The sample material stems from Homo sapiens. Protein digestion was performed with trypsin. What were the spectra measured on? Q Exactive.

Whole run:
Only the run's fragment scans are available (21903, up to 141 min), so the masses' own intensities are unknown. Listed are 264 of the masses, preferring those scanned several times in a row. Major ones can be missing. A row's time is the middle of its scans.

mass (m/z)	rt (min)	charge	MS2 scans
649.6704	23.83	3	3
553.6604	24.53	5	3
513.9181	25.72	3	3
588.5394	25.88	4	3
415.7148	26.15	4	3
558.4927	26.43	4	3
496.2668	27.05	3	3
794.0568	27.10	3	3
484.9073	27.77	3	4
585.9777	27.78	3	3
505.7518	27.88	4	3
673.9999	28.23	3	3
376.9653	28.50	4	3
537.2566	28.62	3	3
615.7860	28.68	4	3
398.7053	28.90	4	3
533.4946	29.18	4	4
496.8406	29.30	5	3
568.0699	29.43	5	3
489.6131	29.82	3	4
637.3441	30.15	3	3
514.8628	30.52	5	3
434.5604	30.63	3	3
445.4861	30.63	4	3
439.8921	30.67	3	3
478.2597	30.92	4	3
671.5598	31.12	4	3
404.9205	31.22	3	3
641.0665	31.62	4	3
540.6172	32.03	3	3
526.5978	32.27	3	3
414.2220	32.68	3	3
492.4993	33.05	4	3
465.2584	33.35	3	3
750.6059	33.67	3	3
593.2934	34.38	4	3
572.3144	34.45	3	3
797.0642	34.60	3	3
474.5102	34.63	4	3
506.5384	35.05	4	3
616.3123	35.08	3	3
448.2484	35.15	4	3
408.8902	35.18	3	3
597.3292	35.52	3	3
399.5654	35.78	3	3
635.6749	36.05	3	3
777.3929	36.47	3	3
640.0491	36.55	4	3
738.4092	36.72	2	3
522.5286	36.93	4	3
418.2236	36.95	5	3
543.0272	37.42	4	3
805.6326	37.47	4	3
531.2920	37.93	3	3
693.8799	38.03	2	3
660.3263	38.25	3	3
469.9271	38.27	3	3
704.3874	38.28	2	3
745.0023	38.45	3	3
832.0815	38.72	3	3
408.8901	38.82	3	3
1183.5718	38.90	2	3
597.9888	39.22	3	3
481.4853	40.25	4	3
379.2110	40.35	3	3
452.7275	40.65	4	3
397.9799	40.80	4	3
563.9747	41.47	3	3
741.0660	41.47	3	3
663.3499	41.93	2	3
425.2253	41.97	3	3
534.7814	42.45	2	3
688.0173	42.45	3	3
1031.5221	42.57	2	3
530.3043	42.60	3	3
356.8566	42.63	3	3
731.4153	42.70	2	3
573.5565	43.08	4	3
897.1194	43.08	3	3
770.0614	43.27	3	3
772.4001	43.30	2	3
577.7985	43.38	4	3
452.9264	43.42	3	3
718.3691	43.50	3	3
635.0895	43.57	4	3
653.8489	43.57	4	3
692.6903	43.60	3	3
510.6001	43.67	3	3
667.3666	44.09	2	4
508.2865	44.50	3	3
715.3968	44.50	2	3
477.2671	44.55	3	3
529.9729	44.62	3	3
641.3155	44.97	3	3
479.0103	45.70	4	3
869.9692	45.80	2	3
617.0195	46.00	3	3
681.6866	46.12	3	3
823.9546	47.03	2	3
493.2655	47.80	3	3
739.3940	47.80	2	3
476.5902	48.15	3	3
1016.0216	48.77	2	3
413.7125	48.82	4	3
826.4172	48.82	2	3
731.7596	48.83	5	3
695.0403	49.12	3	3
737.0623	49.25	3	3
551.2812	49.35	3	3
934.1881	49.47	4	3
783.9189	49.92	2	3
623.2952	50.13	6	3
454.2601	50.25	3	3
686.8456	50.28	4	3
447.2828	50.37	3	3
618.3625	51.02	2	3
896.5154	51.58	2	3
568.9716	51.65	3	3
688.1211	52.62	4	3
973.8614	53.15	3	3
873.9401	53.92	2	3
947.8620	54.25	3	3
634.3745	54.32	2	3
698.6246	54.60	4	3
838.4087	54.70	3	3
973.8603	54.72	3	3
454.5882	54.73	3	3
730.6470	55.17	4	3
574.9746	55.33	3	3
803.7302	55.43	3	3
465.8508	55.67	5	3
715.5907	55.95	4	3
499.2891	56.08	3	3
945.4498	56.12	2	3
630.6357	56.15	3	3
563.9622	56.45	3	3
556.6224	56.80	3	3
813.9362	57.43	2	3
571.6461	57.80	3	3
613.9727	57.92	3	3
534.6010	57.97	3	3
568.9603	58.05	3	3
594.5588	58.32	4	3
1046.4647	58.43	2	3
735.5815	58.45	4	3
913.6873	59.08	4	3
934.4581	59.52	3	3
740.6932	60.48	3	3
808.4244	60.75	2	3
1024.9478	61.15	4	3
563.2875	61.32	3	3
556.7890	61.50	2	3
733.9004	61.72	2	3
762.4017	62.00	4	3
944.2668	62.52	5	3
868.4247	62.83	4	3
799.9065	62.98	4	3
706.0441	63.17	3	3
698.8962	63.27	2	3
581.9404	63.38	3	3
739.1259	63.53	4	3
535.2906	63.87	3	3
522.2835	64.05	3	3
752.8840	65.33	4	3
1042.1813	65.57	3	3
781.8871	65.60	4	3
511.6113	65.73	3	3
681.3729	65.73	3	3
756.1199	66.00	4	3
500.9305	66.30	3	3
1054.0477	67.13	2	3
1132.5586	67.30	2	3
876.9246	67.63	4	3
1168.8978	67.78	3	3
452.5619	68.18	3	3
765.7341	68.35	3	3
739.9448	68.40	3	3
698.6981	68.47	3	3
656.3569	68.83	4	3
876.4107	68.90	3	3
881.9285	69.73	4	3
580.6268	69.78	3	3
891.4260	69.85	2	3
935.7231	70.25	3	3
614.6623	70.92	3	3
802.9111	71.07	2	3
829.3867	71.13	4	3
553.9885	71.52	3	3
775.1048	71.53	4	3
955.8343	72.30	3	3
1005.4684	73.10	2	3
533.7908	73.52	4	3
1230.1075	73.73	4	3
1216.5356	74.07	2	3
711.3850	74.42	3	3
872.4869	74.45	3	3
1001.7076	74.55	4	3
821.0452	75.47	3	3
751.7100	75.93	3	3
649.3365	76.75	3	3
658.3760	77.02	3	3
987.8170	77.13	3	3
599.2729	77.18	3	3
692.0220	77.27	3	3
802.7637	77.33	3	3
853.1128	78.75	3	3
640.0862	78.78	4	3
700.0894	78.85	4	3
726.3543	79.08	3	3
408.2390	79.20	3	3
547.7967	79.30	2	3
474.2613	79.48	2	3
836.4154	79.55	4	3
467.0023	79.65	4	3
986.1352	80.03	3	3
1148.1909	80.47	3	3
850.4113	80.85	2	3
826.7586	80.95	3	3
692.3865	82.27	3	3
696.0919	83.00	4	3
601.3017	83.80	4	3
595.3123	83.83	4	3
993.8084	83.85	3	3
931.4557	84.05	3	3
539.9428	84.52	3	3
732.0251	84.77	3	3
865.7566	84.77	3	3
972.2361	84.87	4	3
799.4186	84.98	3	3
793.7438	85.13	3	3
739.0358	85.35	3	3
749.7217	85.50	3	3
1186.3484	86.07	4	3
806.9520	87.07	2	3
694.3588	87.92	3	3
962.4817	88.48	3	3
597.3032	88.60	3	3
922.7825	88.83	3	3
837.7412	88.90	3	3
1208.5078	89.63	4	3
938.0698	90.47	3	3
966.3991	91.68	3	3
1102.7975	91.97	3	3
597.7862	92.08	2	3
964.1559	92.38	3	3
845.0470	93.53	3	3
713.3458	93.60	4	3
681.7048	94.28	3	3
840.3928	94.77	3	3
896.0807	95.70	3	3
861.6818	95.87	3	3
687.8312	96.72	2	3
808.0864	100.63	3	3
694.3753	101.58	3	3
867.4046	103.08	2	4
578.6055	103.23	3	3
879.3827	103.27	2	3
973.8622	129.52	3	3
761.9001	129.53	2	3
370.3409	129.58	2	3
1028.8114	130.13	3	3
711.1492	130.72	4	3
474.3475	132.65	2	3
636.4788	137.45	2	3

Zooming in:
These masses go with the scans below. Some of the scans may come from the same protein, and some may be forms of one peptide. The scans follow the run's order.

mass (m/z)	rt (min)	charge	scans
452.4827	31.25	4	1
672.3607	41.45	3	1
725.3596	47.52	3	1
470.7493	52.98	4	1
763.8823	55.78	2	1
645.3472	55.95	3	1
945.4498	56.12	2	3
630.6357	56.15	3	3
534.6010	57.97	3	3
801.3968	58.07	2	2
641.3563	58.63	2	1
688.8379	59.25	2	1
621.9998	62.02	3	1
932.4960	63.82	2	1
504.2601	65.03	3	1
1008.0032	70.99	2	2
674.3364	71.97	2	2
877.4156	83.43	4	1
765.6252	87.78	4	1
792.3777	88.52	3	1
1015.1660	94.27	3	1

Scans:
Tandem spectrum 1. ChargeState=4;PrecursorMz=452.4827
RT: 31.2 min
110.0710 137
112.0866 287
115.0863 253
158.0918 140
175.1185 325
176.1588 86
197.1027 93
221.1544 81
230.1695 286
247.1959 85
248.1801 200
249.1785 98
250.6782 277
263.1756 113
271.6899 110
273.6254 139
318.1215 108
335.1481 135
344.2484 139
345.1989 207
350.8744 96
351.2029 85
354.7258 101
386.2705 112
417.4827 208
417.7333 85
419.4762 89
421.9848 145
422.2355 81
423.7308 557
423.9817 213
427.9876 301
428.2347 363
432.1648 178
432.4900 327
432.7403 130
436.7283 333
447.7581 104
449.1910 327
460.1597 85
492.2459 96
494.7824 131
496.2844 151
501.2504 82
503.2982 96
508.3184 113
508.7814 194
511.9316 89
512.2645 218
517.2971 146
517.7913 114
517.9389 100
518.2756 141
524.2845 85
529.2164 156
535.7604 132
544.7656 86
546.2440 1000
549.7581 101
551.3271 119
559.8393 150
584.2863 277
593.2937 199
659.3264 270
Proposed peptide: (tmt)-RRPS(ph)EGRLPNC(cam)R (0.99)
Source protein: Retinoic acid-induced protein 1 (RAI1, Q7Z5J4)
Peak assignments: 175.1185 (y1+) | 335.1481 (y2+) | 449.1910 (y3+) | 546.2440 (y4+) | 273.6254 (y4++) | 659.3264 (y5+) | 436.7283 (y7++) | 501.2504 (y8++) | 386.2705 (b1+) | 271.6899 (b2++) | 158.0918 (y1-NH3+) | 318.1215 (y2-NH3+) | 432.1648 (y3-NH3+) | 529.2164 (y4-NH3+) | 492.2459 (y8-H2O++) | 535.7604 (y9-H3PO4++) | 584.2863 (y10-H3PO4++) | 263.1756 (b2-NH3++) | 354.7258 (b4-H3PO4++) | 447.7581 (b6-H3PO4++) | 427.9876 (parent-H3PO4++++) | 112.0866 (R-NH3 immonium) | 230.1695 (cleaved tag) | 428.2347 (parent-H3PO4++++ isotope)

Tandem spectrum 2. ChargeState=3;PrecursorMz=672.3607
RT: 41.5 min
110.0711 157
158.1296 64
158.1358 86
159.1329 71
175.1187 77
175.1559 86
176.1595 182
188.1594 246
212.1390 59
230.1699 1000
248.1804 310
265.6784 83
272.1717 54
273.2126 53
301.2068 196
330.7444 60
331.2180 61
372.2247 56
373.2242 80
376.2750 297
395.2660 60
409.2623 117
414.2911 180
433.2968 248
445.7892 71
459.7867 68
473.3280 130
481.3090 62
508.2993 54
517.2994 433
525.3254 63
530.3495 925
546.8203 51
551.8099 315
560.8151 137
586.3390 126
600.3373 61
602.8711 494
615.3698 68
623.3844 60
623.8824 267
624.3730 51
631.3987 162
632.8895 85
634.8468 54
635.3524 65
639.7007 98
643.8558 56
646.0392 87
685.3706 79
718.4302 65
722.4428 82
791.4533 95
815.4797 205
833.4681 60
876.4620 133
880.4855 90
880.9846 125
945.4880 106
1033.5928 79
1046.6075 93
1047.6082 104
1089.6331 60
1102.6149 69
Proposed peptide: (tmt)-TK(tmt)ETDS(ph)PSTPGK(tmt) (0.99)
Source protein: Retinoic acid-induced protein 1 (RAI1, Q7Z5J4)
Peak assignments: 376.2750 (y1+) | 433.2968 (y2+) | 530.3495 (y3+) | 265.6784 (y3++) | 631.3987 (y4+) | 718.4302 (y5+) | 815.4797 (y6+) | 331.2180 (b1+) | 409.2623 (b3++) | 459.7867 (b4++) | 1033.5928 (b5+) | 517.2994 (b5++) | 508.2993 (b5-H2O++) | 1102.6149 (b6-H3PO4+) | 551.8099 (b6-H3PO4++) | 600.3373 (b7-H3PO4++) | 643.8558 (b8-H3PO4++) | 639.7007 (parent-H3PO4+++) | 230.1699 (cleaved tag)

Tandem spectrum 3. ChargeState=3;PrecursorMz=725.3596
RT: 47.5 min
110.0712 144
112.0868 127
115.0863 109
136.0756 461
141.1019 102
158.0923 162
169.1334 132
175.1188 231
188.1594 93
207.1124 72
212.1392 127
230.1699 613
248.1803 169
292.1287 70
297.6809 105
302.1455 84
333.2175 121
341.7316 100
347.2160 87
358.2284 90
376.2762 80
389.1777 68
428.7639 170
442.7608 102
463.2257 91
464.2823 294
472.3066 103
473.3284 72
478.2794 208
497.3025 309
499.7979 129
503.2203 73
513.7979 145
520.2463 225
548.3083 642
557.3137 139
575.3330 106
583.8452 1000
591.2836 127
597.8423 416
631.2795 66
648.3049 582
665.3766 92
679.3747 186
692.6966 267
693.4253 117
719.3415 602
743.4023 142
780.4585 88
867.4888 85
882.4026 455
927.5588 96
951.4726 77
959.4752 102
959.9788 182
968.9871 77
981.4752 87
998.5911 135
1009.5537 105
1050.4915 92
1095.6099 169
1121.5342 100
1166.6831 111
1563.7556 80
Proposed peptide: (tmt)-GARPVSSAAS(ph)VYAGAGGSGSR (0.99)
Source protein: Keratin, type I cytoskeletal 18 (KRT18, P05783) (or a close relative)
Peak assignments: 175.1188 (y1+) | 463.2257 (y5+) | 520.2463 (y6+) | 591.2836 (y7+) | 648.3049 (y8+) | 719.3415 (y9+) | 882.4026 (y10+) | 981.4752 (y11+) | 358.2284 (b2+) | 442.7608 (b7++) | 478.2794 (b8++) | 513.7979 (b9++) | 158.0923 (y1-NH3+) | 302.1455 (y3-NH3+) | 389.1777 (y4-NH3+) | 503.2203 (y6-NH3+) | 631.2795 (y8-NH3+) | 1050.4915 (y12-H3PO4+) | 1121.5342 (y13-H3PO4+) | 497.3025 (b3-NH3+) | 297.6809 (b4-NH3++) | 693.4253 (b5-NH3+) | 347.2160 (b5-NH3++) | 780.4585 (b6-NH3+) | 867.4888 (b7-NH3+) | 1009.5537 (b9-NH3+) | 1095.6099 (b10-H3PO4+) | 548.3083 (b10-H3PO4++) | 597.8423 (b11-H3PO4++) | 679.3747 (b12-H3PO4++) | 743.4023 (b14-H3PO4++) | 692.6966 (parent-H3PO4+++) | 292.1287 (internal-YAG) | 112.0868 (R-NH3 immonium) | 136.0756 (Y immonium) | 230.1699 (cleaved tag)

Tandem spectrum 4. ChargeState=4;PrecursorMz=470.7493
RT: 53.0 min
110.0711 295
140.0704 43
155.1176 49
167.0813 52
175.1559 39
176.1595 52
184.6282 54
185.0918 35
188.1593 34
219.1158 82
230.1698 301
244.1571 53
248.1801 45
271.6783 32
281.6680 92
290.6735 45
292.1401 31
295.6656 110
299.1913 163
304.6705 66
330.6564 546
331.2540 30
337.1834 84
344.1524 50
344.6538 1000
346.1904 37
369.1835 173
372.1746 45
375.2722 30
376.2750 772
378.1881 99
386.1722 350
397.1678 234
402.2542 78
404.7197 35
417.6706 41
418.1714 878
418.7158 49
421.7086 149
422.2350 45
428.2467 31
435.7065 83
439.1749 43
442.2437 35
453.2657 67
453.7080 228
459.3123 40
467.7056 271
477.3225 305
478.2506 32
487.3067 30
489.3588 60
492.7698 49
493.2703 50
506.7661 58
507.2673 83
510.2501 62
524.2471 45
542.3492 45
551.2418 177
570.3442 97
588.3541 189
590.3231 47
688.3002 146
Proposed peptide: (tmt)-S(ph)PGHM(ox)VILDQTK(tmt) (0.99)
Source protein: SAFB-like transcription modulator (SLTM, Q9NWH9)
Peak assignments: 376.2750 (y1+) | 477.3225 (y2+) | 397.1678 (b1+) | 551.2418 (b3+) | 688.3002 (b4+) | 344.6538 (b4++) | 418.1714 (b5++) | 467.7056 (b6++) | 524.2471 (b7++) | 459.3123 (y2-H2O+) | 588.3541 (y3-NH3+) | 453.2657 (b3-H3PO4+) | 590.3231 (b4-H3PO4+) | 295.6656 (b4-H3PO4++) | 369.1835 (b5-H3PO4++) | 418.7158 (b6-H3PO4++) | 292.1401 (internal-PGH) | 439.1749 (internal-PGHM(ox)) | 110.0711 (H immonium) | 230.1698 (cleaved tag)

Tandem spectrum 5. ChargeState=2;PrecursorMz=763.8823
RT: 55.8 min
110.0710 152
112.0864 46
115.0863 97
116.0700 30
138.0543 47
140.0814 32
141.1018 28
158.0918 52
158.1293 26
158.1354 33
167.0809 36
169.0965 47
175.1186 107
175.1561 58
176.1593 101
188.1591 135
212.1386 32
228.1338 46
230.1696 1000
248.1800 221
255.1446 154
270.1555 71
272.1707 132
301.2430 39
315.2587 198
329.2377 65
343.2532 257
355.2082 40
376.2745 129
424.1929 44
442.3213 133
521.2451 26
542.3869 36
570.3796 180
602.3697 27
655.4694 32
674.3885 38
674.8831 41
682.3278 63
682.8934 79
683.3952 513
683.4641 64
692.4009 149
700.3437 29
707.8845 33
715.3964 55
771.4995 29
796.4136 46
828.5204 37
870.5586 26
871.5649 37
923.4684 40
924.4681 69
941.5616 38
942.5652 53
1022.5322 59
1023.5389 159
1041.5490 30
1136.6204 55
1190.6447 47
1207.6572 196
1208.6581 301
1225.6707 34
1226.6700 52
Proposed peptide: (tmt)-IVQISGNS(ph)M(ox)PR (0.80) / (tmt)-IVQIS(ph)GNSM(ox)PR (0.20)
Source protein: SAFB-like transcription modulator (SLTM, Q9NWH9)
Peak assignments, taking the likeliest candidate: 175.1186 (y1+) | 272.1707 (y2+) | 343.2532 (b1+) | 442.3213 (b2+) | 570.3796 (b3+) | 683.4641 (b4+) | 941.5616 (b7+) | 158.0918 (y1-NH3+) | 255.1446 (y2-NH3+) | 355.2082 (y3-CH4SO+) | 315.2587 (a1+) | 542.3869 (a3+) | 655.4694 (a4+) | 112.0864 (R-NH3 immonium) | 230.1696 (cleaved tag)

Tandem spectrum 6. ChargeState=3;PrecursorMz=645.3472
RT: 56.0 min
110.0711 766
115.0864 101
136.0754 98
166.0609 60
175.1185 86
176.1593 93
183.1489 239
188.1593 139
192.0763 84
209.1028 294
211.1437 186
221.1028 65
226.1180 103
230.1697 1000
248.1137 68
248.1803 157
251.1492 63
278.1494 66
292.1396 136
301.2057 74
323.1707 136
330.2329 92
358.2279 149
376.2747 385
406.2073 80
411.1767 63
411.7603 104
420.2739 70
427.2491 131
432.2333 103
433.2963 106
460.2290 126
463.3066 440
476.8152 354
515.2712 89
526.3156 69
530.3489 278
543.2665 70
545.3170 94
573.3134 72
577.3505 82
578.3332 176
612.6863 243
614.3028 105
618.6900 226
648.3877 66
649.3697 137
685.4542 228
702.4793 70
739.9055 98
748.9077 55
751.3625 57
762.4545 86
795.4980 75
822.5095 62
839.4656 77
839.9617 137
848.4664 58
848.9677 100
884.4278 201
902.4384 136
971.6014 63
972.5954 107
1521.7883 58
Proposed peptide: (tmt)-QS(ph)VENDIHGLRK(tmt) (0.99)
Source protein: Keratin, type I cytoskeletal 18 (KRT18, P05783) (or a close relative)
Peak assignments: 376.2747 (y1+) | 702.4793 (y4+) | 420.2739 (y5++) | 476.8152 (y6++) | 358.2279 (b1+) | 685.4542 (y4-NH3+) | 822.5095 (y5-NH3+) | 411.7603 (y5-NH3++) | 427.2491 (b2-H3PO4+) | 526.3156 (b3-H3PO4+) | 884.4278 (b6-H3PO4+) | 330.2329 (a1+) | 612.6863 (parent-H3PO4+++) | 110.0711 (H immonium) | 230.1697 (cleaved tag)

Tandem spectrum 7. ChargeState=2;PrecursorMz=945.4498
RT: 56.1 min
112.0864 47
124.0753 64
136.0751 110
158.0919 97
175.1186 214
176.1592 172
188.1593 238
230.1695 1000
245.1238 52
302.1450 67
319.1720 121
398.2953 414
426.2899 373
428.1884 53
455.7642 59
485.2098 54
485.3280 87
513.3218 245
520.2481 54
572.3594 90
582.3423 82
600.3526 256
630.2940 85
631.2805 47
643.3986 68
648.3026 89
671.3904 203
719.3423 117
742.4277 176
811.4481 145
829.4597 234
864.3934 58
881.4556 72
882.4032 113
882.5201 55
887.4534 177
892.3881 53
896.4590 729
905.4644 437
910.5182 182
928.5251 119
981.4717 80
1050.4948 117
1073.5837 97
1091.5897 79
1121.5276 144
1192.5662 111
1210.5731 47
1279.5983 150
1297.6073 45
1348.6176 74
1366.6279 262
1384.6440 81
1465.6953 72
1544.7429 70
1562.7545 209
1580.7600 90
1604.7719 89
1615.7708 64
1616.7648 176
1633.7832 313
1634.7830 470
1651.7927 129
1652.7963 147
Compared with scan 3, this peptide measures about 284.17 Da lighter. Shared peaks include scan 3's y1+, y6+, y8+, y9+, y10+ and y11+.
Proposed peptide: (tmt)-PVSSAAS(ph)VYAGAGGSGSR (0.99)
Source protein: Keratin, type I cytoskeletal 18 (KRT18, P05783) (or a close relative)
Peak assignments: 175.1186 (y1+) | 319.1720 (y3+) | 520.2481 (y6+) | 648.3026 (y8+) | 719.3423 (y9+) | 882.4032 (y10+) | 981.4717 (y11+) | 426.2899 (b2+) | 513.3218 (b3+) | 600.3526 (b4+) | 671.3904 (b5+) | 742.4277 (b6+) | 158.0919 (y1-NH3+) | 245.1238 (y2-NH3+) | 302.1450 (y3-NH3+) | 630.2940 (y8-H2O+) | 631.2805 (y8-NH3+) | 864.3934 (y10-H2O+) | 1050.4948 (y12-H3PO4+) | 1121.5276 (y13-H3PO4+) | 1192.5662 (y14-H3PO4+) | 1279.5983 (y15-H3PO4+) | 1366.6279 (y16-H3PO4+) | 1465.6953 (y17-H3PO4+) | 582.3423 (b4-H2O+) | 811.4481 (b7-H3PO4+) | 910.5182 (b8-H3PO4+) | 1073.5837 (b9-H3PO4+) | 398.2953 (a2+) | 485.3280 (a3+) | 572.3594 (a4+) | 643.3986 (a5+) | 896.4590 (parent-H3PO4++) | 112.0864 (R-NH3 immonium) | 136.0751 (Y immonium) | 230.1695 (cleaved tag)

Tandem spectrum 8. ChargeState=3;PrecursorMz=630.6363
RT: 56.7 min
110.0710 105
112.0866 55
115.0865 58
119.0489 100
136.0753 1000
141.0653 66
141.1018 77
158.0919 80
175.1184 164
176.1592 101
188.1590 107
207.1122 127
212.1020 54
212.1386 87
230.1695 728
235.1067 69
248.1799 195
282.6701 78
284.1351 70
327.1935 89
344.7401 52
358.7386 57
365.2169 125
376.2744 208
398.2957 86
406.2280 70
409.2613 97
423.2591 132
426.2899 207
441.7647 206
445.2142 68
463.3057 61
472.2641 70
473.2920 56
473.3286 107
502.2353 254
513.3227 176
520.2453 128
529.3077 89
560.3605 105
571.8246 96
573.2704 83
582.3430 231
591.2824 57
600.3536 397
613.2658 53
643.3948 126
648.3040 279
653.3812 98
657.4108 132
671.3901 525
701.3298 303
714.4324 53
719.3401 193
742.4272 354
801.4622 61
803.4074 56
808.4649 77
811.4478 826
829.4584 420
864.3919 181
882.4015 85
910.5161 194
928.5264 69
Same neutral mass as scan 7, at another charge. Recurring here: that scan's b4+, b5+, b6+, y1+, y6+, y8+, y9+ and y10+.
Proposed peptide: (tmt)-PVSSAAS(ph)VYAGAGGSGSR (0.85) / (tmt)-PVSSAASVYAGAGGSGS(ph)R (0.05)
Source protein: Keratin, type I cytoskeletal 18 (KRT18, P05783) (or a close relative)
Peak assignments, taking the likeliest candidate: 175.1184 (y1+) | 520.2453 (y6+) | 591.2824 (y7+) | 648.3040 (y8+) | 719.3401 (y9+) | 882.4015 (y10+) | 426.2899 (b2+) | 513.3227 (b3+) | 600.3536 (b4+) | 671.3901 (b5+) | 742.4272 (b6+) | 158.0919 (y1-NH3+) | 445.2142 (y5-H2O+) | 502.2353 (y6-H2O+) | 573.2704 (y7-H2O+) | 701.3298 (y9-H2O+) | 864.3919 (y10-H2O+) | 582.3430 (b4-H2O+) | 653.3812 (b5-H2O+) | 811.4478 (b7-H3PO4+) | 910.5161 (b8-H3PO4+) | 398.2957 (a2+) | 643.3948 (a5+) | 714.4324 (a6+) | 207.1122 (internal-YA-CO) | 235.1067 (internal-YA) | 112.0866 (R-NH3 immonium) | 136.0753 (Y immonium) | 230.1695 (cleaved tag)

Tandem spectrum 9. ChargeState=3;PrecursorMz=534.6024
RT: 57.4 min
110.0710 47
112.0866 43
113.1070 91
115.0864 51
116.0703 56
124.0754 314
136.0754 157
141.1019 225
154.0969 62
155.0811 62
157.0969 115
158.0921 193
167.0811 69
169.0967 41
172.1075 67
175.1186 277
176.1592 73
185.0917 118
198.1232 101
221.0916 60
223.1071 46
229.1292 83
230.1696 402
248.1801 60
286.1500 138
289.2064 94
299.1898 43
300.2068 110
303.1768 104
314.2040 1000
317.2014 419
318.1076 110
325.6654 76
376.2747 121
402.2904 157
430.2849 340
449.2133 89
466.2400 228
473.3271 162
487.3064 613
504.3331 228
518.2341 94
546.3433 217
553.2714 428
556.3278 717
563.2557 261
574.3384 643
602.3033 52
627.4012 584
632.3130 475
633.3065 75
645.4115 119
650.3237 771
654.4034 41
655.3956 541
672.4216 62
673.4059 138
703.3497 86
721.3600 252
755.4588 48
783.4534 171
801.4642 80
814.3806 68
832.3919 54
Proposed peptide: (tmt)-SLGS(ph)VQAPSYGAR (0.99)
Source protein: Keratin, type I cytoskeletal 18 (KRT18, P05783) (or a close relative)
Peak assignments: 175.1186 (y1+) | 303.1768 (y3+) | 466.2400 (y4+) | 553.2714 (y5+) | 650.3237 (y6+) | 325.6654 (y6++) | 721.3600 (y7+) | 317.2014 (b1+) | 430.2849 (b2+) | 487.3064 (b3+) | 158.0921 (y1-NH3+) | 229.1292 (y2-NH3+) | 286.1500 (y3-NH3+) | 449.2133 (y4-NH3+) | 632.3130 (y6-H2O+) | 703.3497 (y7-H2O+) | 832.3919 (y8-NH3+) | 556.3278 (b4-H3PO4+) | 655.3956 (b5-H3PO4+) | 783.4534 (b6-H3PO4+) | 289.2064 (a1+) | 402.2904 (a2+) | 141.1019 (internal-AP-CO) | 157.0969 (internal-PS-CO) | 167.0811 (internal-PS-H2O) | 169.0967 (internal-AP) | 185.0917 (internal-PS) | 221.0916 (internal-YG) | 112.0866 (R-NH3 immonium) | 136.0754 (Y immonium) | 230.1696 (cleaved tag)

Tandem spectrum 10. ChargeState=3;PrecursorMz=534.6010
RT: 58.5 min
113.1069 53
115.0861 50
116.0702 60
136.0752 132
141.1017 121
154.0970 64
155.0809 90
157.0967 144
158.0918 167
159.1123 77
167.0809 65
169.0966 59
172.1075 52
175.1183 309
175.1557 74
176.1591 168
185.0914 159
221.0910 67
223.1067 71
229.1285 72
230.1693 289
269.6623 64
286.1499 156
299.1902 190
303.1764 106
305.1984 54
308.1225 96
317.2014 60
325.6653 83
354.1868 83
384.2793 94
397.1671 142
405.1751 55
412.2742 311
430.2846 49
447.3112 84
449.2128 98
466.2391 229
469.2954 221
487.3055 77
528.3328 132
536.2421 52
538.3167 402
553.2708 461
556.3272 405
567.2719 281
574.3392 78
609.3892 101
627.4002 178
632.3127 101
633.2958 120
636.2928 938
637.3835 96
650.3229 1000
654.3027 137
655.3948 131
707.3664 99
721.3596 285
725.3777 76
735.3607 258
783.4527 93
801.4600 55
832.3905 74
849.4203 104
The same precursor as scan 9. A modification may sit on another residue here, which would move the fragments between the two sites. The peaks in common include that scan's y1+, y3+, y4+, y5+, y6+, y6++ and y7+.
Proposed peptide: (tmt)-S(ph)LGSVQAPSYGAR (0.98)
Source protein: Keratin, type I cytoskeletal 18 (KRT18, P05783) (or a close relative)
Peak assignments: 175.1183 (y1+) | 303.1764 (y3+) | 466.2391 (y4+) | 553.2708 (y5+) | 650.3229 (y6+) | 325.6653 (y6++) | 721.3596 (y7+) | 849.4203 (y8+) | 397.1671 (b1+) | 567.2719 (b3+) | 654.3027 (b4+) | 158.0918 (y1-NH3+) | 229.1285 (y2-NH3+) | 286.1499 (y3-NH3+) | 449.2128 (y4-NH3+) | 536.2421 (y5-NH3+) | 632.3127 (y6-H2O+) | 633.2958 (y6-NH3+) | 832.3905 (y8-NH3+) | 412.2742 (b2-H3PO4+) | 469.2954 (b3-H3PO4+) | 556.3272 (b4-H3PO4+) | 636.2928 (b4-H2O+) | 655.3948 (b5-H3PO4+) | 735.3607 (b5-H2O+) | 783.4527 (b6-H3PO4+) | 141.1017 (internal-AP-CO) | 157.0967 (internal-PS-CO) | 167.0809 (internal-PS-H2O) | 169.0966 (internal-AP) | 185.0914 (internal-PS) | 221.0910 (internal-YG) | 308.1225 (internal-SYG) | 405.1751 (internal-PSYG) | 136.0752 (Y immonium) | 230.1693 (cleaved tag)

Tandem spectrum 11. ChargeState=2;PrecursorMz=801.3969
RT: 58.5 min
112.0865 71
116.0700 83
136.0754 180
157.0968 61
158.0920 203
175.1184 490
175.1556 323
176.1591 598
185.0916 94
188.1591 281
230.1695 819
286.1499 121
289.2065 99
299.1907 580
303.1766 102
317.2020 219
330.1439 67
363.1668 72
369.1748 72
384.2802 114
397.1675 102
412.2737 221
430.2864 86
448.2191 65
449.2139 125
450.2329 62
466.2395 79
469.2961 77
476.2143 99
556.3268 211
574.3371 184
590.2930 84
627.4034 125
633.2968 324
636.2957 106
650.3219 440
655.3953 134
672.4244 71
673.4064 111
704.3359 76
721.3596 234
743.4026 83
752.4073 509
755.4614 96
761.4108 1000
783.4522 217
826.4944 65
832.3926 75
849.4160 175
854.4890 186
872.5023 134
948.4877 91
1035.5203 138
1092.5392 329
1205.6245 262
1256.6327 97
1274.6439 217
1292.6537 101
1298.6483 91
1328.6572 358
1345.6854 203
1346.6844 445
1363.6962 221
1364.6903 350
The same neutral mass as scan 10, at another charge and at about the same time. Shared peaks include that scan's b1+, y1+, y3+, y4+, y6+, y7+ and y8+.
Proposed peptide: (tmt)-S(ph)LGSVQAPSYGAR (0.99)
Source protein: Keratin, type I cytoskeletal 18 (KRT18, P05783) (or a close relative)
Peak assignments: 175.1184 (y1+) | 303.1766 (y3+) | 466.2395 (y4+) | 650.3219 (y6+) | 721.3596 (y7+) | 849.4160 (y8+) | 948.4877 (y9+) | 1035.5203 (y10+) | 1092.5392 (y11+) | 1205.6245 (y12+) | 397.1675 (b1+) | 158.0920 (y1-NH3+) | 286.1499 (y3-NH3+) | 449.2139 (y4-NH3+) | 633.2968 (y6-NH3+) | 704.3359 (y7-NH3+) | 832.3926 (y8-NH3+) | 412.2737 (b2-H3PO4+) | 469.2961 (b3-H3PO4+) | 556.3268 (b4-H3PO4+) | 636.2957 (b4-H2O+) | 655.3953 (b5-H3PO4+) | 783.4522 (b6-H3PO4+) | 854.4890 (b7-H3PO4+) | 369.1748 (a1+) | 752.4073 (parent-H3PO4++) | 157.0968 (internal-PS-CO) | 185.0916 (internal-PS) | 476.2143 (internal-PSYGA) | 112.0865 (R-NH3 immonium) | 136.0754 (Y immonium) | 230.1695 (cleaved tag)

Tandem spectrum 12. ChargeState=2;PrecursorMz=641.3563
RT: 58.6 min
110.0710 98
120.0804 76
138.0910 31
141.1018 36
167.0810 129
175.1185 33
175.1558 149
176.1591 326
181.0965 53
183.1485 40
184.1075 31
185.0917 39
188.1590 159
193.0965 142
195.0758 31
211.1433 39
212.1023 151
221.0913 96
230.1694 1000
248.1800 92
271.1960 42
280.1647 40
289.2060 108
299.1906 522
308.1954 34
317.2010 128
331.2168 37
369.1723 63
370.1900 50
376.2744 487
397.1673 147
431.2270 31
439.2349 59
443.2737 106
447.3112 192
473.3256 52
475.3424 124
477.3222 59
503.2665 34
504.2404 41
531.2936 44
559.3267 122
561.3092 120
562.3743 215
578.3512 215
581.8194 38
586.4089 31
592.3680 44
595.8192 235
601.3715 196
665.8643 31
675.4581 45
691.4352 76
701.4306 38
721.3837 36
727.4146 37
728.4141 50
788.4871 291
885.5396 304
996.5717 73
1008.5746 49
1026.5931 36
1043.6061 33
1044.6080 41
Proposed peptide: (tmt)-S(ph)PPLMAK(tmt) (0.99)
Source protein: DENN domain-containing protein 4C (DENND4C, Q5VZ89)
Peak assignments: 376.2744 (y1+) | 447.3112 (y2+) | 578.3512 (y3+) | 691.4352 (y4+) | 788.4871 (y5+) | 885.5396 (y6+) | 443.2737 (y6++) | 397.1673 (b1+) | 369.1723 (a1+) | 592.3680 (parent-H3PO4++) | 308.1954 (internal-PPL) | 439.2349 (internal-PPLM) | 230.1694 (cleaved tag)

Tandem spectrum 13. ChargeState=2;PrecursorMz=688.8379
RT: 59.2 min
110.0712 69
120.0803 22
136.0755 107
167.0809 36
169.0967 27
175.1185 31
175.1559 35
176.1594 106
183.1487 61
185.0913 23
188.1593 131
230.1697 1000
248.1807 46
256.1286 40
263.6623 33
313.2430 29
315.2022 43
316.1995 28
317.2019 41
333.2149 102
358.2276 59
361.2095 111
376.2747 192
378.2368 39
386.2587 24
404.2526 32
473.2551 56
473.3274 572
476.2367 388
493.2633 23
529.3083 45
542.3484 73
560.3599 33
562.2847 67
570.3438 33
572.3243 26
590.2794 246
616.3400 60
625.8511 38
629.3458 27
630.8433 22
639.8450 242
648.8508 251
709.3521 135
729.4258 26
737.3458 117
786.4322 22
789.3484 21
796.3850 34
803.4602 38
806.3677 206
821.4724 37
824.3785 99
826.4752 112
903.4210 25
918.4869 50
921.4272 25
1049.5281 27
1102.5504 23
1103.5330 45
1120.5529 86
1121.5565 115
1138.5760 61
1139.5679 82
Proposed peptide: (tmt)-MDNFS(ph)PK(tmt) (0.99)
Source protein: E3 ubiquitin-protein ligase Topors (TOPORS, Q9NS56)
Peak assignments: 376.2747 (y1+) | 473.3274 (y2+) | 361.2095 (b1+) | 476.2367 (b2+) | 590.2794 (b3+) | 737.3458 (b4+) | 542.3484 (y3-H3PO4+) | 803.4602 (y5-H3PO4+) | 918.4869 (y6-H3PO4+) | 806.3677 (b5-H3PO4+) | 903.4210 (b6-H3PO4+) | 333.2149 (a1+) | 562.2847 (a3+) | 709.3521 (a4+) | 639.8450 (parent-H3PO4++) | 120.0803 (F immonium) | 230.1697 (cleaved tag)

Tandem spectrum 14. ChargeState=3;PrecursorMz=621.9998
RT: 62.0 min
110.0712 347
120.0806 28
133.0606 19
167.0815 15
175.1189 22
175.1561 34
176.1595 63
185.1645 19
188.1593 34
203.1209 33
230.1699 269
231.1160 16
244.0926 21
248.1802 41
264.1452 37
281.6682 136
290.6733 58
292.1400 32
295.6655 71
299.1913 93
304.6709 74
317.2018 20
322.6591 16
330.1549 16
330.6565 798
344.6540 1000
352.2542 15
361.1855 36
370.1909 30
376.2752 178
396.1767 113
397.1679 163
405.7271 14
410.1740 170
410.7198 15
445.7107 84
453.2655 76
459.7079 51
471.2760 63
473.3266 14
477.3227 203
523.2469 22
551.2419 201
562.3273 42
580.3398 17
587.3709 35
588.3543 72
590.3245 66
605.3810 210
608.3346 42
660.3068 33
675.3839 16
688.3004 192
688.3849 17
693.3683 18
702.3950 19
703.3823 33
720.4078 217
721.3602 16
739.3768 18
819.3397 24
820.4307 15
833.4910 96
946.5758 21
Against scan 4, this peptide measures about 15.99 Da lighter. The peaks in common include scan 4's b1+, b3+, b4+, b4++, y1+ and y2+. Moved by the same mass, divided by the ion's charge: that scan's b5++ to 410.1740, b6++ to 459.7079.
Proposed peptide: (tmt)-S(ph)PGHMVILDQTK(tmt) (0.99)
Source protein: SAFB-like transcription modulator (SLTM, Q9NWH9)
Peak assignments: 376.2752 (y1+) | 477.3227 (y2+) | 605.3810 (y3+) | 720.4078 (y4+) | 833.4910 (y5+) | 946.5758 (y6+) | 397.1679 (b1+) | 551.2419 (b3+) | 688.3004 (b4+) | 344.6540 (b4++) | 819.3397 (b5+) | 410.1740 (b5++) | 459.7079 (b6++) | 587.3709 (y3-H2O+) | 588.3543 (y3-NH3+) | 702.3950 (y4-H2O+) | 703.3823 (y4-NH3+) | 453.2655 (b3-H3PO4+) | 590.3245 (b4-H3PO4+) | 295.6655 (b4-H3PO4++) | 721.3602 (b5-H3PO4+) | 361.1855 (b5-H3PO4++) | 820.4307 (b6-H3PO4+) | 410.7198 (b6-H3PO4++) | 523.2469 (a3+) | 660.3068 (a4+) | 203.1209 (internal-MV-CO) | 231.1160 (internal-MV) | 244.0926 (internal-DQ) | 292.1400 (internal-PGH) | 110.0712 (H immonium) | 230.1699 (cleaved tag)

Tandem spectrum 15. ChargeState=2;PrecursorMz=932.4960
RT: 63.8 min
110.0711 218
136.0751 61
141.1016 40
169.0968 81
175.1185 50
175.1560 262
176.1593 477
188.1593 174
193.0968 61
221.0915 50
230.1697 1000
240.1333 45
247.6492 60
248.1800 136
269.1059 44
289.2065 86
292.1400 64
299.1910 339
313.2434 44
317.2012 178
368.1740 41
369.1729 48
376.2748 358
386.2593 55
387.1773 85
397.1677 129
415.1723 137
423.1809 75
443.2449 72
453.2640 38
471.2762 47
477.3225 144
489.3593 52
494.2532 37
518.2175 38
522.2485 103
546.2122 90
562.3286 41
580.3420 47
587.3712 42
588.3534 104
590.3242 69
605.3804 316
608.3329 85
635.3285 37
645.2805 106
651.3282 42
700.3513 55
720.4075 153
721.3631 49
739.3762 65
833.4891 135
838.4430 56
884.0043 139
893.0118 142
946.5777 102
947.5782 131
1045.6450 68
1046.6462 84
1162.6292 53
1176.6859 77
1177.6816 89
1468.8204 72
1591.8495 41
The same neutral mass as scan 14, in a different charge state, but 2 min later. The peaks in common include that scan's b1+, y1+, y2+, y3+, y4+, y5+ and y6+.
Proposed peptide: (tmt)-S(ph)PGHMVILDQTK(tmt) (0.99)
Source protein: SAFB-like transcription modulator (SLTM, Q9NWH9)
Peak assignments: 376.2748 (y1+) | 477.3225 (y2+) | 605.3804 (y3+) | 720.4075 (y4+) | 833.4891 (y5+) | 946.5777 (y6+) | 1045.6450 (y7+) | 1176.6859 (y8+) | 397.1677 (b1+) | 587.3712 (y3-H2O+) | 588.3534 (y3-NH3+) | 453.2640 (b3-H3PO4+) | 590.3242 (b4-H3PO4+) | 721.3631 (b5-H3PO4+) | 369.1729 (a1+) | 292.1400 (internal-PGH) | 368.1740 (internal-HMV) | 423.1809 (internal-PGHM) | 522.2485 (internal-PGHMV) | 635.3285 (internal-PGHMVI) | 110.0711 (H immonium) | 230.1697 (cleaved tag) | 1046.6462 (y7+ isotope) | 1177.6816 (y8+ isotope)

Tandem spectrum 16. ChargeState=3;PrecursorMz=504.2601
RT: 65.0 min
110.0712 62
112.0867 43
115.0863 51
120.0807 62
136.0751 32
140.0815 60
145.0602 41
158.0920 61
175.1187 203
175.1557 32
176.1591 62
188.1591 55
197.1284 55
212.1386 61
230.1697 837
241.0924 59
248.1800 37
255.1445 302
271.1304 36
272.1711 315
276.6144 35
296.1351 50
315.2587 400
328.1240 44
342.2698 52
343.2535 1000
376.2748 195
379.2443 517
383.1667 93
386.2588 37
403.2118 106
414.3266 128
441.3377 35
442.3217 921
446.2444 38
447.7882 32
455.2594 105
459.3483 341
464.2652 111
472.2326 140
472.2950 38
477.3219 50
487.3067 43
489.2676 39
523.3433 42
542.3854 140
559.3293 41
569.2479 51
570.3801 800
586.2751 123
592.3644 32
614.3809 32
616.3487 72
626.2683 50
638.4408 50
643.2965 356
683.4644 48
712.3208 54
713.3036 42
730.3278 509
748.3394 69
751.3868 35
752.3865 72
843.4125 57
Proposed peptide: (tmt)-IVQISGNS(ph)MPR (0.99)
Source protein: SAFB-like transcription modulator (SLTM, Q9NWH9)
Peak assignments: 175.1187 (y1+) | 272.1711 (y2+) | 403.2118 (y3+) | 343.2535 (b1+) | 442.3217 (b2+) | 570.3801 (b3+) | 683.4644 (b4+) | 158.0920 (y1-NH3+) | 255.1445 (y2-NH3+) | 472.2326 (y4-H3PO4+) | 586.2751 (y5-H3PO4+) | 643.2965 (y6-H3PO4+) | 730.3278 (y7-H3PO4+) | 843.4125 (y8-H3PO4+) | 315.2587 (a1+) | 414.3266 (a2+) | 542.3854 (a3+) | 145.0602 (internal-SG) | 112.0867 (R-NH3 immonium) | 230.1697 (cleaved tag)

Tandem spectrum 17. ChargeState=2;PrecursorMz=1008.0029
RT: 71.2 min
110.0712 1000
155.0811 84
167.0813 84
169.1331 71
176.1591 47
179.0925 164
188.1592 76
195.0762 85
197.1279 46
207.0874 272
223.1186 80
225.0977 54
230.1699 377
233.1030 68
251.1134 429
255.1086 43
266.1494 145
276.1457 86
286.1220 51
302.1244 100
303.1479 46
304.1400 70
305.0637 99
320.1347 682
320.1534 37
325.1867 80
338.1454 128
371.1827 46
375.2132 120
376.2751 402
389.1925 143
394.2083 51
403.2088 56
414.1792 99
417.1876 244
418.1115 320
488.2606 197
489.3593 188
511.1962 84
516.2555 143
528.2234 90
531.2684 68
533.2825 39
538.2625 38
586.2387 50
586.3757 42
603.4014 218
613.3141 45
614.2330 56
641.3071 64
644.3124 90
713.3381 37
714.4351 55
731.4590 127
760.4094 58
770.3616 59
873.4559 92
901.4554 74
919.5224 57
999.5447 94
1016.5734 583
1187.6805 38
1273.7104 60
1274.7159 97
Proposed peptide: (ac)-AHS(ph)PVQSGLPGMQNLK(tmt) (0.99)
Source protein: a variant or close relative of Serine/threonine-protein kinase 26 (STK26, Q9P289)
Peak assignments: 376.2751 (y1+) | 489.3593 (y2+) | 603.4014 (y3+) | 731.4590 (y4+) | 919.5224 (y6+) | 1016.5734 (y7+) | 1273.7104 (y10+) | 251.1134 (b2+) | 418.1115 (b3+) | 614.2330 (b5+) | 586.3757 (y3-NH3+) | 714.4351 (y4-NH3+) | 999.5447 (y7-NH3+) | 233.1030 (b2-H2O+) | 320.1347 (b3-H3PO4+) | 417.1876 (b4-H3PO4+) | 516.2555 (b5-H3PO4+) | 644.3124 (b6-H3PO4+) | 901.4554 (b9-H3PO4+) | 223.1186 (a2+) | 586.2387 (a5+) | 155.0811 (internal-PG) | 169.1331 (internal-PV-CO) | 197.1279 (internal-PV) | 286.1220 (internal-PGM) | 305.0637 (internal-HS(ph)) | 325.1867 (internal-PVQ) | 414.1792 (internal-PGMQ) | 528.2234 (internal-PGMQN) | 641.3071 (internal-PGMQNL) | 110.0712 (H immonium) | 230.1699 (cleaved tag)

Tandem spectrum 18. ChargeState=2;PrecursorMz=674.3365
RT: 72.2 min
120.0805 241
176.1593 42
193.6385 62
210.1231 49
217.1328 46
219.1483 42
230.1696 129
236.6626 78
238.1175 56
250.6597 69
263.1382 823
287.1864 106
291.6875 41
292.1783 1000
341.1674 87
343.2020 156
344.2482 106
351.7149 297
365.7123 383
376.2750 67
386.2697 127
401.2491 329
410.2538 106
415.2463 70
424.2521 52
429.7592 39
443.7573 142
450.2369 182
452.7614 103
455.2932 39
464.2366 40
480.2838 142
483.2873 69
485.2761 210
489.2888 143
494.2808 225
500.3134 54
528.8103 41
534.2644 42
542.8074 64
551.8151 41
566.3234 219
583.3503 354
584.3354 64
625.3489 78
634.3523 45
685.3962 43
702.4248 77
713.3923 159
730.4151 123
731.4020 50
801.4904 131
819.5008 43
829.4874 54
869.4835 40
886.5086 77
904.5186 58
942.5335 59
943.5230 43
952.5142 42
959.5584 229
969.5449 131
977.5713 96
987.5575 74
Proposed peptide: (tmt)-RNT(ph)FVGTPF (0.99)
Source protein: Serine/threonine-protein kinase 26 (STK26, Q9P289) (or a close relative)
Peak assignments: 263.1382 (y2+) | 386.2697 (b1+) | 500.3134 (b2+) | 464.2366 (b5++) | 483.2873 (b2-NH3+) | 583.3503 (b3-H3PO4+) | 730.4151 (b4-H3PO4+) | 365.7123 (b4-H3PO4++) | 829.4874 (b5-H3PO4+) | 415.2463 (b5-H3PO4++) | 886.5086 (b6-H3PO4+) | 443.7573 (b6-H3PO4++) | 987.5575 (b7-H3PO4+) | 494.2808 (b7-H3PO4++) | 534.2644 (b7-H2O++) | 542.8074 (b8-H3PO4++) | 625.3489 (parent-H3PO4++) | 120.0805 (F immonium) | 230.1696 (cleaved tag)

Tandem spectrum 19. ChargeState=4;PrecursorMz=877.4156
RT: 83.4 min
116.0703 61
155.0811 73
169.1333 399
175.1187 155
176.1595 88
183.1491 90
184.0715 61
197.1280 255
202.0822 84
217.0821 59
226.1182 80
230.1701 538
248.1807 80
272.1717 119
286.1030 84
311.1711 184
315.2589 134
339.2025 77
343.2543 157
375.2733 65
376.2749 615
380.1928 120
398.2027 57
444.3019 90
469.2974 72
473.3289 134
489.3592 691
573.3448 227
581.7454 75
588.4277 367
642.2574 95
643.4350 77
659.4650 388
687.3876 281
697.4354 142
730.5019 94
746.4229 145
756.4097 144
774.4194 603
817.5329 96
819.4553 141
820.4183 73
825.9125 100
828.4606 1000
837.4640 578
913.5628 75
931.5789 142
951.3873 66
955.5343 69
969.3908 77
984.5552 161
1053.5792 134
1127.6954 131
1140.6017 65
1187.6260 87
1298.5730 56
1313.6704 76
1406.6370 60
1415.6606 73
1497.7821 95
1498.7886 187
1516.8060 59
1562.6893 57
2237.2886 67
Proposed peptide: (tmt)-TLENSPIS(ph)SC(cam)DTS(ph)DTEGPVPVNSAAVLK(tmt) (0.30) / (tmt)-TLENSPIS(ph)SC(cam)DTSDT(ph)EGPVPVNSAAVLK(tmt) (0.20) / (tmt)-TLENSPIS(ph)SC(cam)DT(ph)SDTEGPVPVNSAAVLK(tmt) (0.20) / (tmt)-TLENSPISS(ph)C(cam)DTS(ph)DTEGPVPVNSAAVLK(tmt) (0.10) / something unlisted (0.20)
Source protein: Actin filament-associated protein 1 (AFAP1, Q8N556), if the peptide is right
Peak assignments, taking the likeliest candidate: 376.2749 (y1+) | 489.3592 (y2+) | 588.4277 (y3+) | 659.4650 (y4+) | 730.5019 (y5+) | 817.5329 (y6+) | 931.5789 (y7+) | 1127.6954 (y9+) | 444.3019 (b2+) | 573.3448 (b3+) | 687.3876 (b4+) | 774.4194 (b5+) | 984.5552 (b7+) | 913.5628 (y7-H2O+) | 756.4097 (b5-H2O+) | 1053.5792 (b8-H3PO4+) | 1140.6017 (b9-H3PO4+) | 1415.6606 (b11-H3PO4+) | 746.4229 (a5+) | 311.1711 (internal-PVN) | 398.2027 (internal-PVNS) | 230.1701 (cleaved tag)

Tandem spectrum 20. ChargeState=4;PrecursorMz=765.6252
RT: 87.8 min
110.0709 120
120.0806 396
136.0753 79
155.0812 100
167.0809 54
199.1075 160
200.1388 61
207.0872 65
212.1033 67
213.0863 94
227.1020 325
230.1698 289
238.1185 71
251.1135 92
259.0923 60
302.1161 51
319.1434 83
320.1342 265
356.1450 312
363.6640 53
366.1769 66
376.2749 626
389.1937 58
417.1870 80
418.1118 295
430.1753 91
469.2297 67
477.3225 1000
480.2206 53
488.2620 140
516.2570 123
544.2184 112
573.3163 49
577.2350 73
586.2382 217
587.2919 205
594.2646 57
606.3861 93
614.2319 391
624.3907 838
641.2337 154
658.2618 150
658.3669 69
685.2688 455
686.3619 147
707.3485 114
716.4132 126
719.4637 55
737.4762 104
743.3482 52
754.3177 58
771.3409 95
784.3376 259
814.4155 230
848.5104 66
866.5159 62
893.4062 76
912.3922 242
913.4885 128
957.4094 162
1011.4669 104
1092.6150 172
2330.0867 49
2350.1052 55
Proposed peptide: (ac)-AHS(ph)PVAVQVPGM(ox)QNNIADPEELFTK(tmt) (0.99)
Source protein: Serine/threonine-protein kinase 26 (STK26, Q9P289)
Peak assignments: 376.2749 (y1+) | 477.3225 (y2+) | 624.3907 (y3+) | 737.4762 (y4+) | 866.5159 (y5+) | 1092.6150 (y7+) | 251.1135 (b2+) | 418.1118 (b3+) | 614.2319 (b5+) | 685.2688 (b6+) | 784.3376 (b7+) | 912.3922 (b8+) | 1011.4669 (b9+) | 606.3861 (y3-H2O+) | 719.4637 (y4-H2O+) | 848.5104 (y5-H2O+) | 320.1342 (b3-H3PO4+) | 417.1870 (b4-H3PO4+) | 516.2570 (b5-H3PO4+) | 587.2919 (b6-H3PO4+) | 686.3619 (b7-H3PO4+) | 814.4155 (b8-H3PO4+) | 913.4885 (b9-H3PO4+) | 586.2382 (a5+) | 155.0812 (internal-PG) | 199.1075 (internal-PE-CO) | 213.0863 (internal-DP) | 227.1020 (internal-PE) | 259.0923 (internal-EE) | 302.1161 (internal-PGM(ox)) | 356.1450 (internal-PEE) | 430.1753 (internal-PGM(ox)Q) | 469.2297 (internal-PEEL) | 544.2184 (internal-PGM(ox)QN) | 658.2618 (internal-PGM(ox)QNN) | 110.0709 (H immonium) | 120.0806 (F immonium) | 230.1698 (cleaved tag)

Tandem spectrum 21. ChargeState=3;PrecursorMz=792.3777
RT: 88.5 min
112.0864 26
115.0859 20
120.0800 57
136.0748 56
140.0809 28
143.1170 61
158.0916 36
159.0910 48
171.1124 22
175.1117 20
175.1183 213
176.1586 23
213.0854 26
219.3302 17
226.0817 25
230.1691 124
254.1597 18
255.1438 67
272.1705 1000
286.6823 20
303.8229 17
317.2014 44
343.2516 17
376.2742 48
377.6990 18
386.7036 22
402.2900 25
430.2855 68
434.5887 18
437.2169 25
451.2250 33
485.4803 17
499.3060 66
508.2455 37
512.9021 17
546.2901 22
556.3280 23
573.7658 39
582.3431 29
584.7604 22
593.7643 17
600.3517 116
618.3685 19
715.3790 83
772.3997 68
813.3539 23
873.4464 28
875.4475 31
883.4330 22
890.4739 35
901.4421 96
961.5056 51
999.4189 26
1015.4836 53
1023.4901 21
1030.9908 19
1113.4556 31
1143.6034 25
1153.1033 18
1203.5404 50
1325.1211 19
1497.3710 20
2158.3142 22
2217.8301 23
Proposed peptide: (tmt)-SLS(ph)TN(deam)GENMGLAVQYLDPR (0.90)
Source protein: Mitogen-activated protein kinase kinase kinase 3 (MAP3K3, Q99759)
Peak assignments: 175.1183 (y1+) | 272.1705 (y2+) | 890.4739 (y7+) | 961.5056 (y8+) | 317.2014 (b1+) | 430.2855 (b2+) | 813.3539 (b5+) | 999.4189 (b7+) | 1113.4556 (b8+) | 158.0916 (y1-NH3+) | 254.1597 (y2-H2O+) | 255.1438 (y2-NH3+) | 873.4464 (y7-NH3+) | 499.3060 (b3-H3PO4+) | 600.3517 (b4-H3PO4+) | 715.3790 (b5-H3PO4+) | 772.3997 (b6-H3PO4+) | 901.4421 (b7-H3PO4+) | 1015.4836 (b8-H3PO4+) | 1203.5404 (b10-H3PO4+) | 402.2900 (a2+) | 143.1170 (internal-GL-CO) | 171.1124 (internal-GL) | 213.0854 (internal-DP) | 112.0864 (R-NH3 immonium) | 136.0748 (Y immonium) | 230.1691 (cleaved tag)

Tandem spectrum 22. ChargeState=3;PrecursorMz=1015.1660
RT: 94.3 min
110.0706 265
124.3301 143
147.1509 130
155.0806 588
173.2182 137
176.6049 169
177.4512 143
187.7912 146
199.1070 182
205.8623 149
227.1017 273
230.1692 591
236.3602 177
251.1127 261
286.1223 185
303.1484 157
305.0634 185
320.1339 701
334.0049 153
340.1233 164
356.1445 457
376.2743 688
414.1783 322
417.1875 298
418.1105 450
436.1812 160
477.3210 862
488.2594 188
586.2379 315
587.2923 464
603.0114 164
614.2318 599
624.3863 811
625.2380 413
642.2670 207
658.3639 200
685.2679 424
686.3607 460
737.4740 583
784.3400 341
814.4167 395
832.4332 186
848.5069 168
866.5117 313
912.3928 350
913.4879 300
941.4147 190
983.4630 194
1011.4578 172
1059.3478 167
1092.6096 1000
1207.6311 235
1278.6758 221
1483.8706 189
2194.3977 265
Against scan 20, the neutral mass is about 16.00 Da lighter. Shared peaks include that scan's b8+, b9+, y1+, y2+, y3+, y4+, y5+ and y7+.
Proposed peptide: (ac)-AHS(ph)PVAVQVPGMQNNIADPEELFTK(tmt) (0.99)
Source protein: Serine/threonine-protein kinase 26 (STK26, Q9P289)
Peak assignments: 376.2743 (y1+) | 477.3210 (y2+) | 624.3863 (y3+) | 737.4740 (y4+) | 866.5117 (y5+) | 1092.6096 (y7+) | 1207.6311 (y8+) | 1278.6758 (y9+) | 251.1127 (b2+) | 418.1105 (b3+) | 614.2318 (b5+) | 685.2679 (b6+) | 784.3400 (b7+) | 912.3928 (b8+) | 1011.4578 (b9+) | 848.5069 (y5-H2O+) | 320.1339 (b3-H3PO4+) | 417.1875 (b4-H3PO4+) | 587.2923 (b6-H3PO4+) | 686.3607 (b7-H3PO4+) | 814.4167 (b8-H3PO4+) | 913.4879 (b9-H3PO4+) | 586.2379 (a5+) | 983.4630 (a9+) | 155.0806 (internal-PG) | 199.1070 (internal-PE-CO) | 227.1017 (internal-PE) | 286.1223 (internal-PGM) | 305.0634 (internal-HS(ph)) | 356.1445 (internal-PEE) | 414.1783 (internal-PGMQ) | 642.2670 (internal-PGMQNN) | 110.0706 (H immonium) | 230.1692 (cleaved tag)

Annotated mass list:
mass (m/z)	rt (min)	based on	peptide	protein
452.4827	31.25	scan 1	(tmt)-RRPS(ph)EGRLPNC(cam)R	RAI1
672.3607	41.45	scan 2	(tmt)-TK(tmt)ETDS(ph)PSTPGK(tmt)	RAI1
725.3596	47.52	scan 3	(tmt)-GARPVSSAAS(ph)VYAGAGGSGSR	KRT18 (or a close relative)
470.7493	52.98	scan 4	(tmt)-S(ph)PGHM(ox)VILDQTK(tmt)	SLTM
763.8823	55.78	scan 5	(tmt)-IVQISGNS(ph)M(ox)PR (site uncertain)	SLTM
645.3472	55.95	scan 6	(tmt)-QS(ph)VENDIHGLRK(tmt)	KRT18 (or a close relative)
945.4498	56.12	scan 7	(tmt)-PVSSAAS(ph)VYAGAGGSGSR	KRT18 (or a close relative)
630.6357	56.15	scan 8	(tmt)-PVSSAAS(ph)VYAGAGGSGSR (site uncertain)	KRT18 (or a close relative)
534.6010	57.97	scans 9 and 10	(tmt)-SLGS(ph)VQAPSYGAR	KRT18 (or a close relative)
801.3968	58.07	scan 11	(tmt)-S(ph)LGSVQAPSYGAR	KRT18 (or a close relative)
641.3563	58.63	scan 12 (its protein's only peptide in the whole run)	(tmt)-S(ph)PPLMAK(tmt)	DENND4C (rests on one peptide)
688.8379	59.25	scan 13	(tmt)-MDNFS(ph)PK(tmt)	TOPORS
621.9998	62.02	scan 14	(tmt)-S(ph)PGHMVILDQTK(tmt)	SLTM
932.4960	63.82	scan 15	(tmt)-S(ph)PGHMVILDQTK(tmt)	SLTM
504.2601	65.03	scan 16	(tmt)-IVQISGNS(ph)MPR	SLTM
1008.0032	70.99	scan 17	(ac)-AHS(ph)PVQSGLPGMQNLK(tmt)	a variant or close relative of STK26
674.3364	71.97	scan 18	(tmt)-RNT(ph)FVGTPF	STK26 (or a close relative)
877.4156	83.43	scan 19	(tmt)-TLENSPIS(ph)SC(cam)DTS(ph)DTEGPVPVNSAAVLK(tmt) (only a guess)	AFAP1, if the peptide is right
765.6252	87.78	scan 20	(ac)-AHS(ph)PVAVQVPGM(ox)QNNIADPEELFTK(tmt)	STK26
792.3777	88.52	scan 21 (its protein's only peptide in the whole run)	(tmt)-SLS(ph)TN(deam)GENMGLAVQYLDPR	MAP3K3 (rests on one peptide)
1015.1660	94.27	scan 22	(ac)-AHS(ph)PVAVQVPGMQNNIADPEELFTK(tmt)	STK26

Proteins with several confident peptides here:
- Scans 1 and 2: 2 peptides of Retinoic acid-induced protein 1 (RAI1, Q7Z5J4). These scans cover residues 1128-1139 and 1161-1172 of its 1906 residues.
- Scans 3, 6, 7, 8, 9, 10 and 11: 4 peptides of Keratin, type I cytoskeletal 18 (KRT18, P05783). These scans cover residues 15-45 and 176-187 of its 430 residues.
- Scans 4, 5, 14, 15 and 16: 2 peptides of SAFB-like transcription modulator (SLTM, Q9NWH9). These scans cover residues 553-564 and 1007-1017 of its 1034 residues.
- Scans 17, 18, 20 and 22: 3 peptides of Serine/threonine-protein kinase 26 (STK26, Q9P289) or of its close relatives.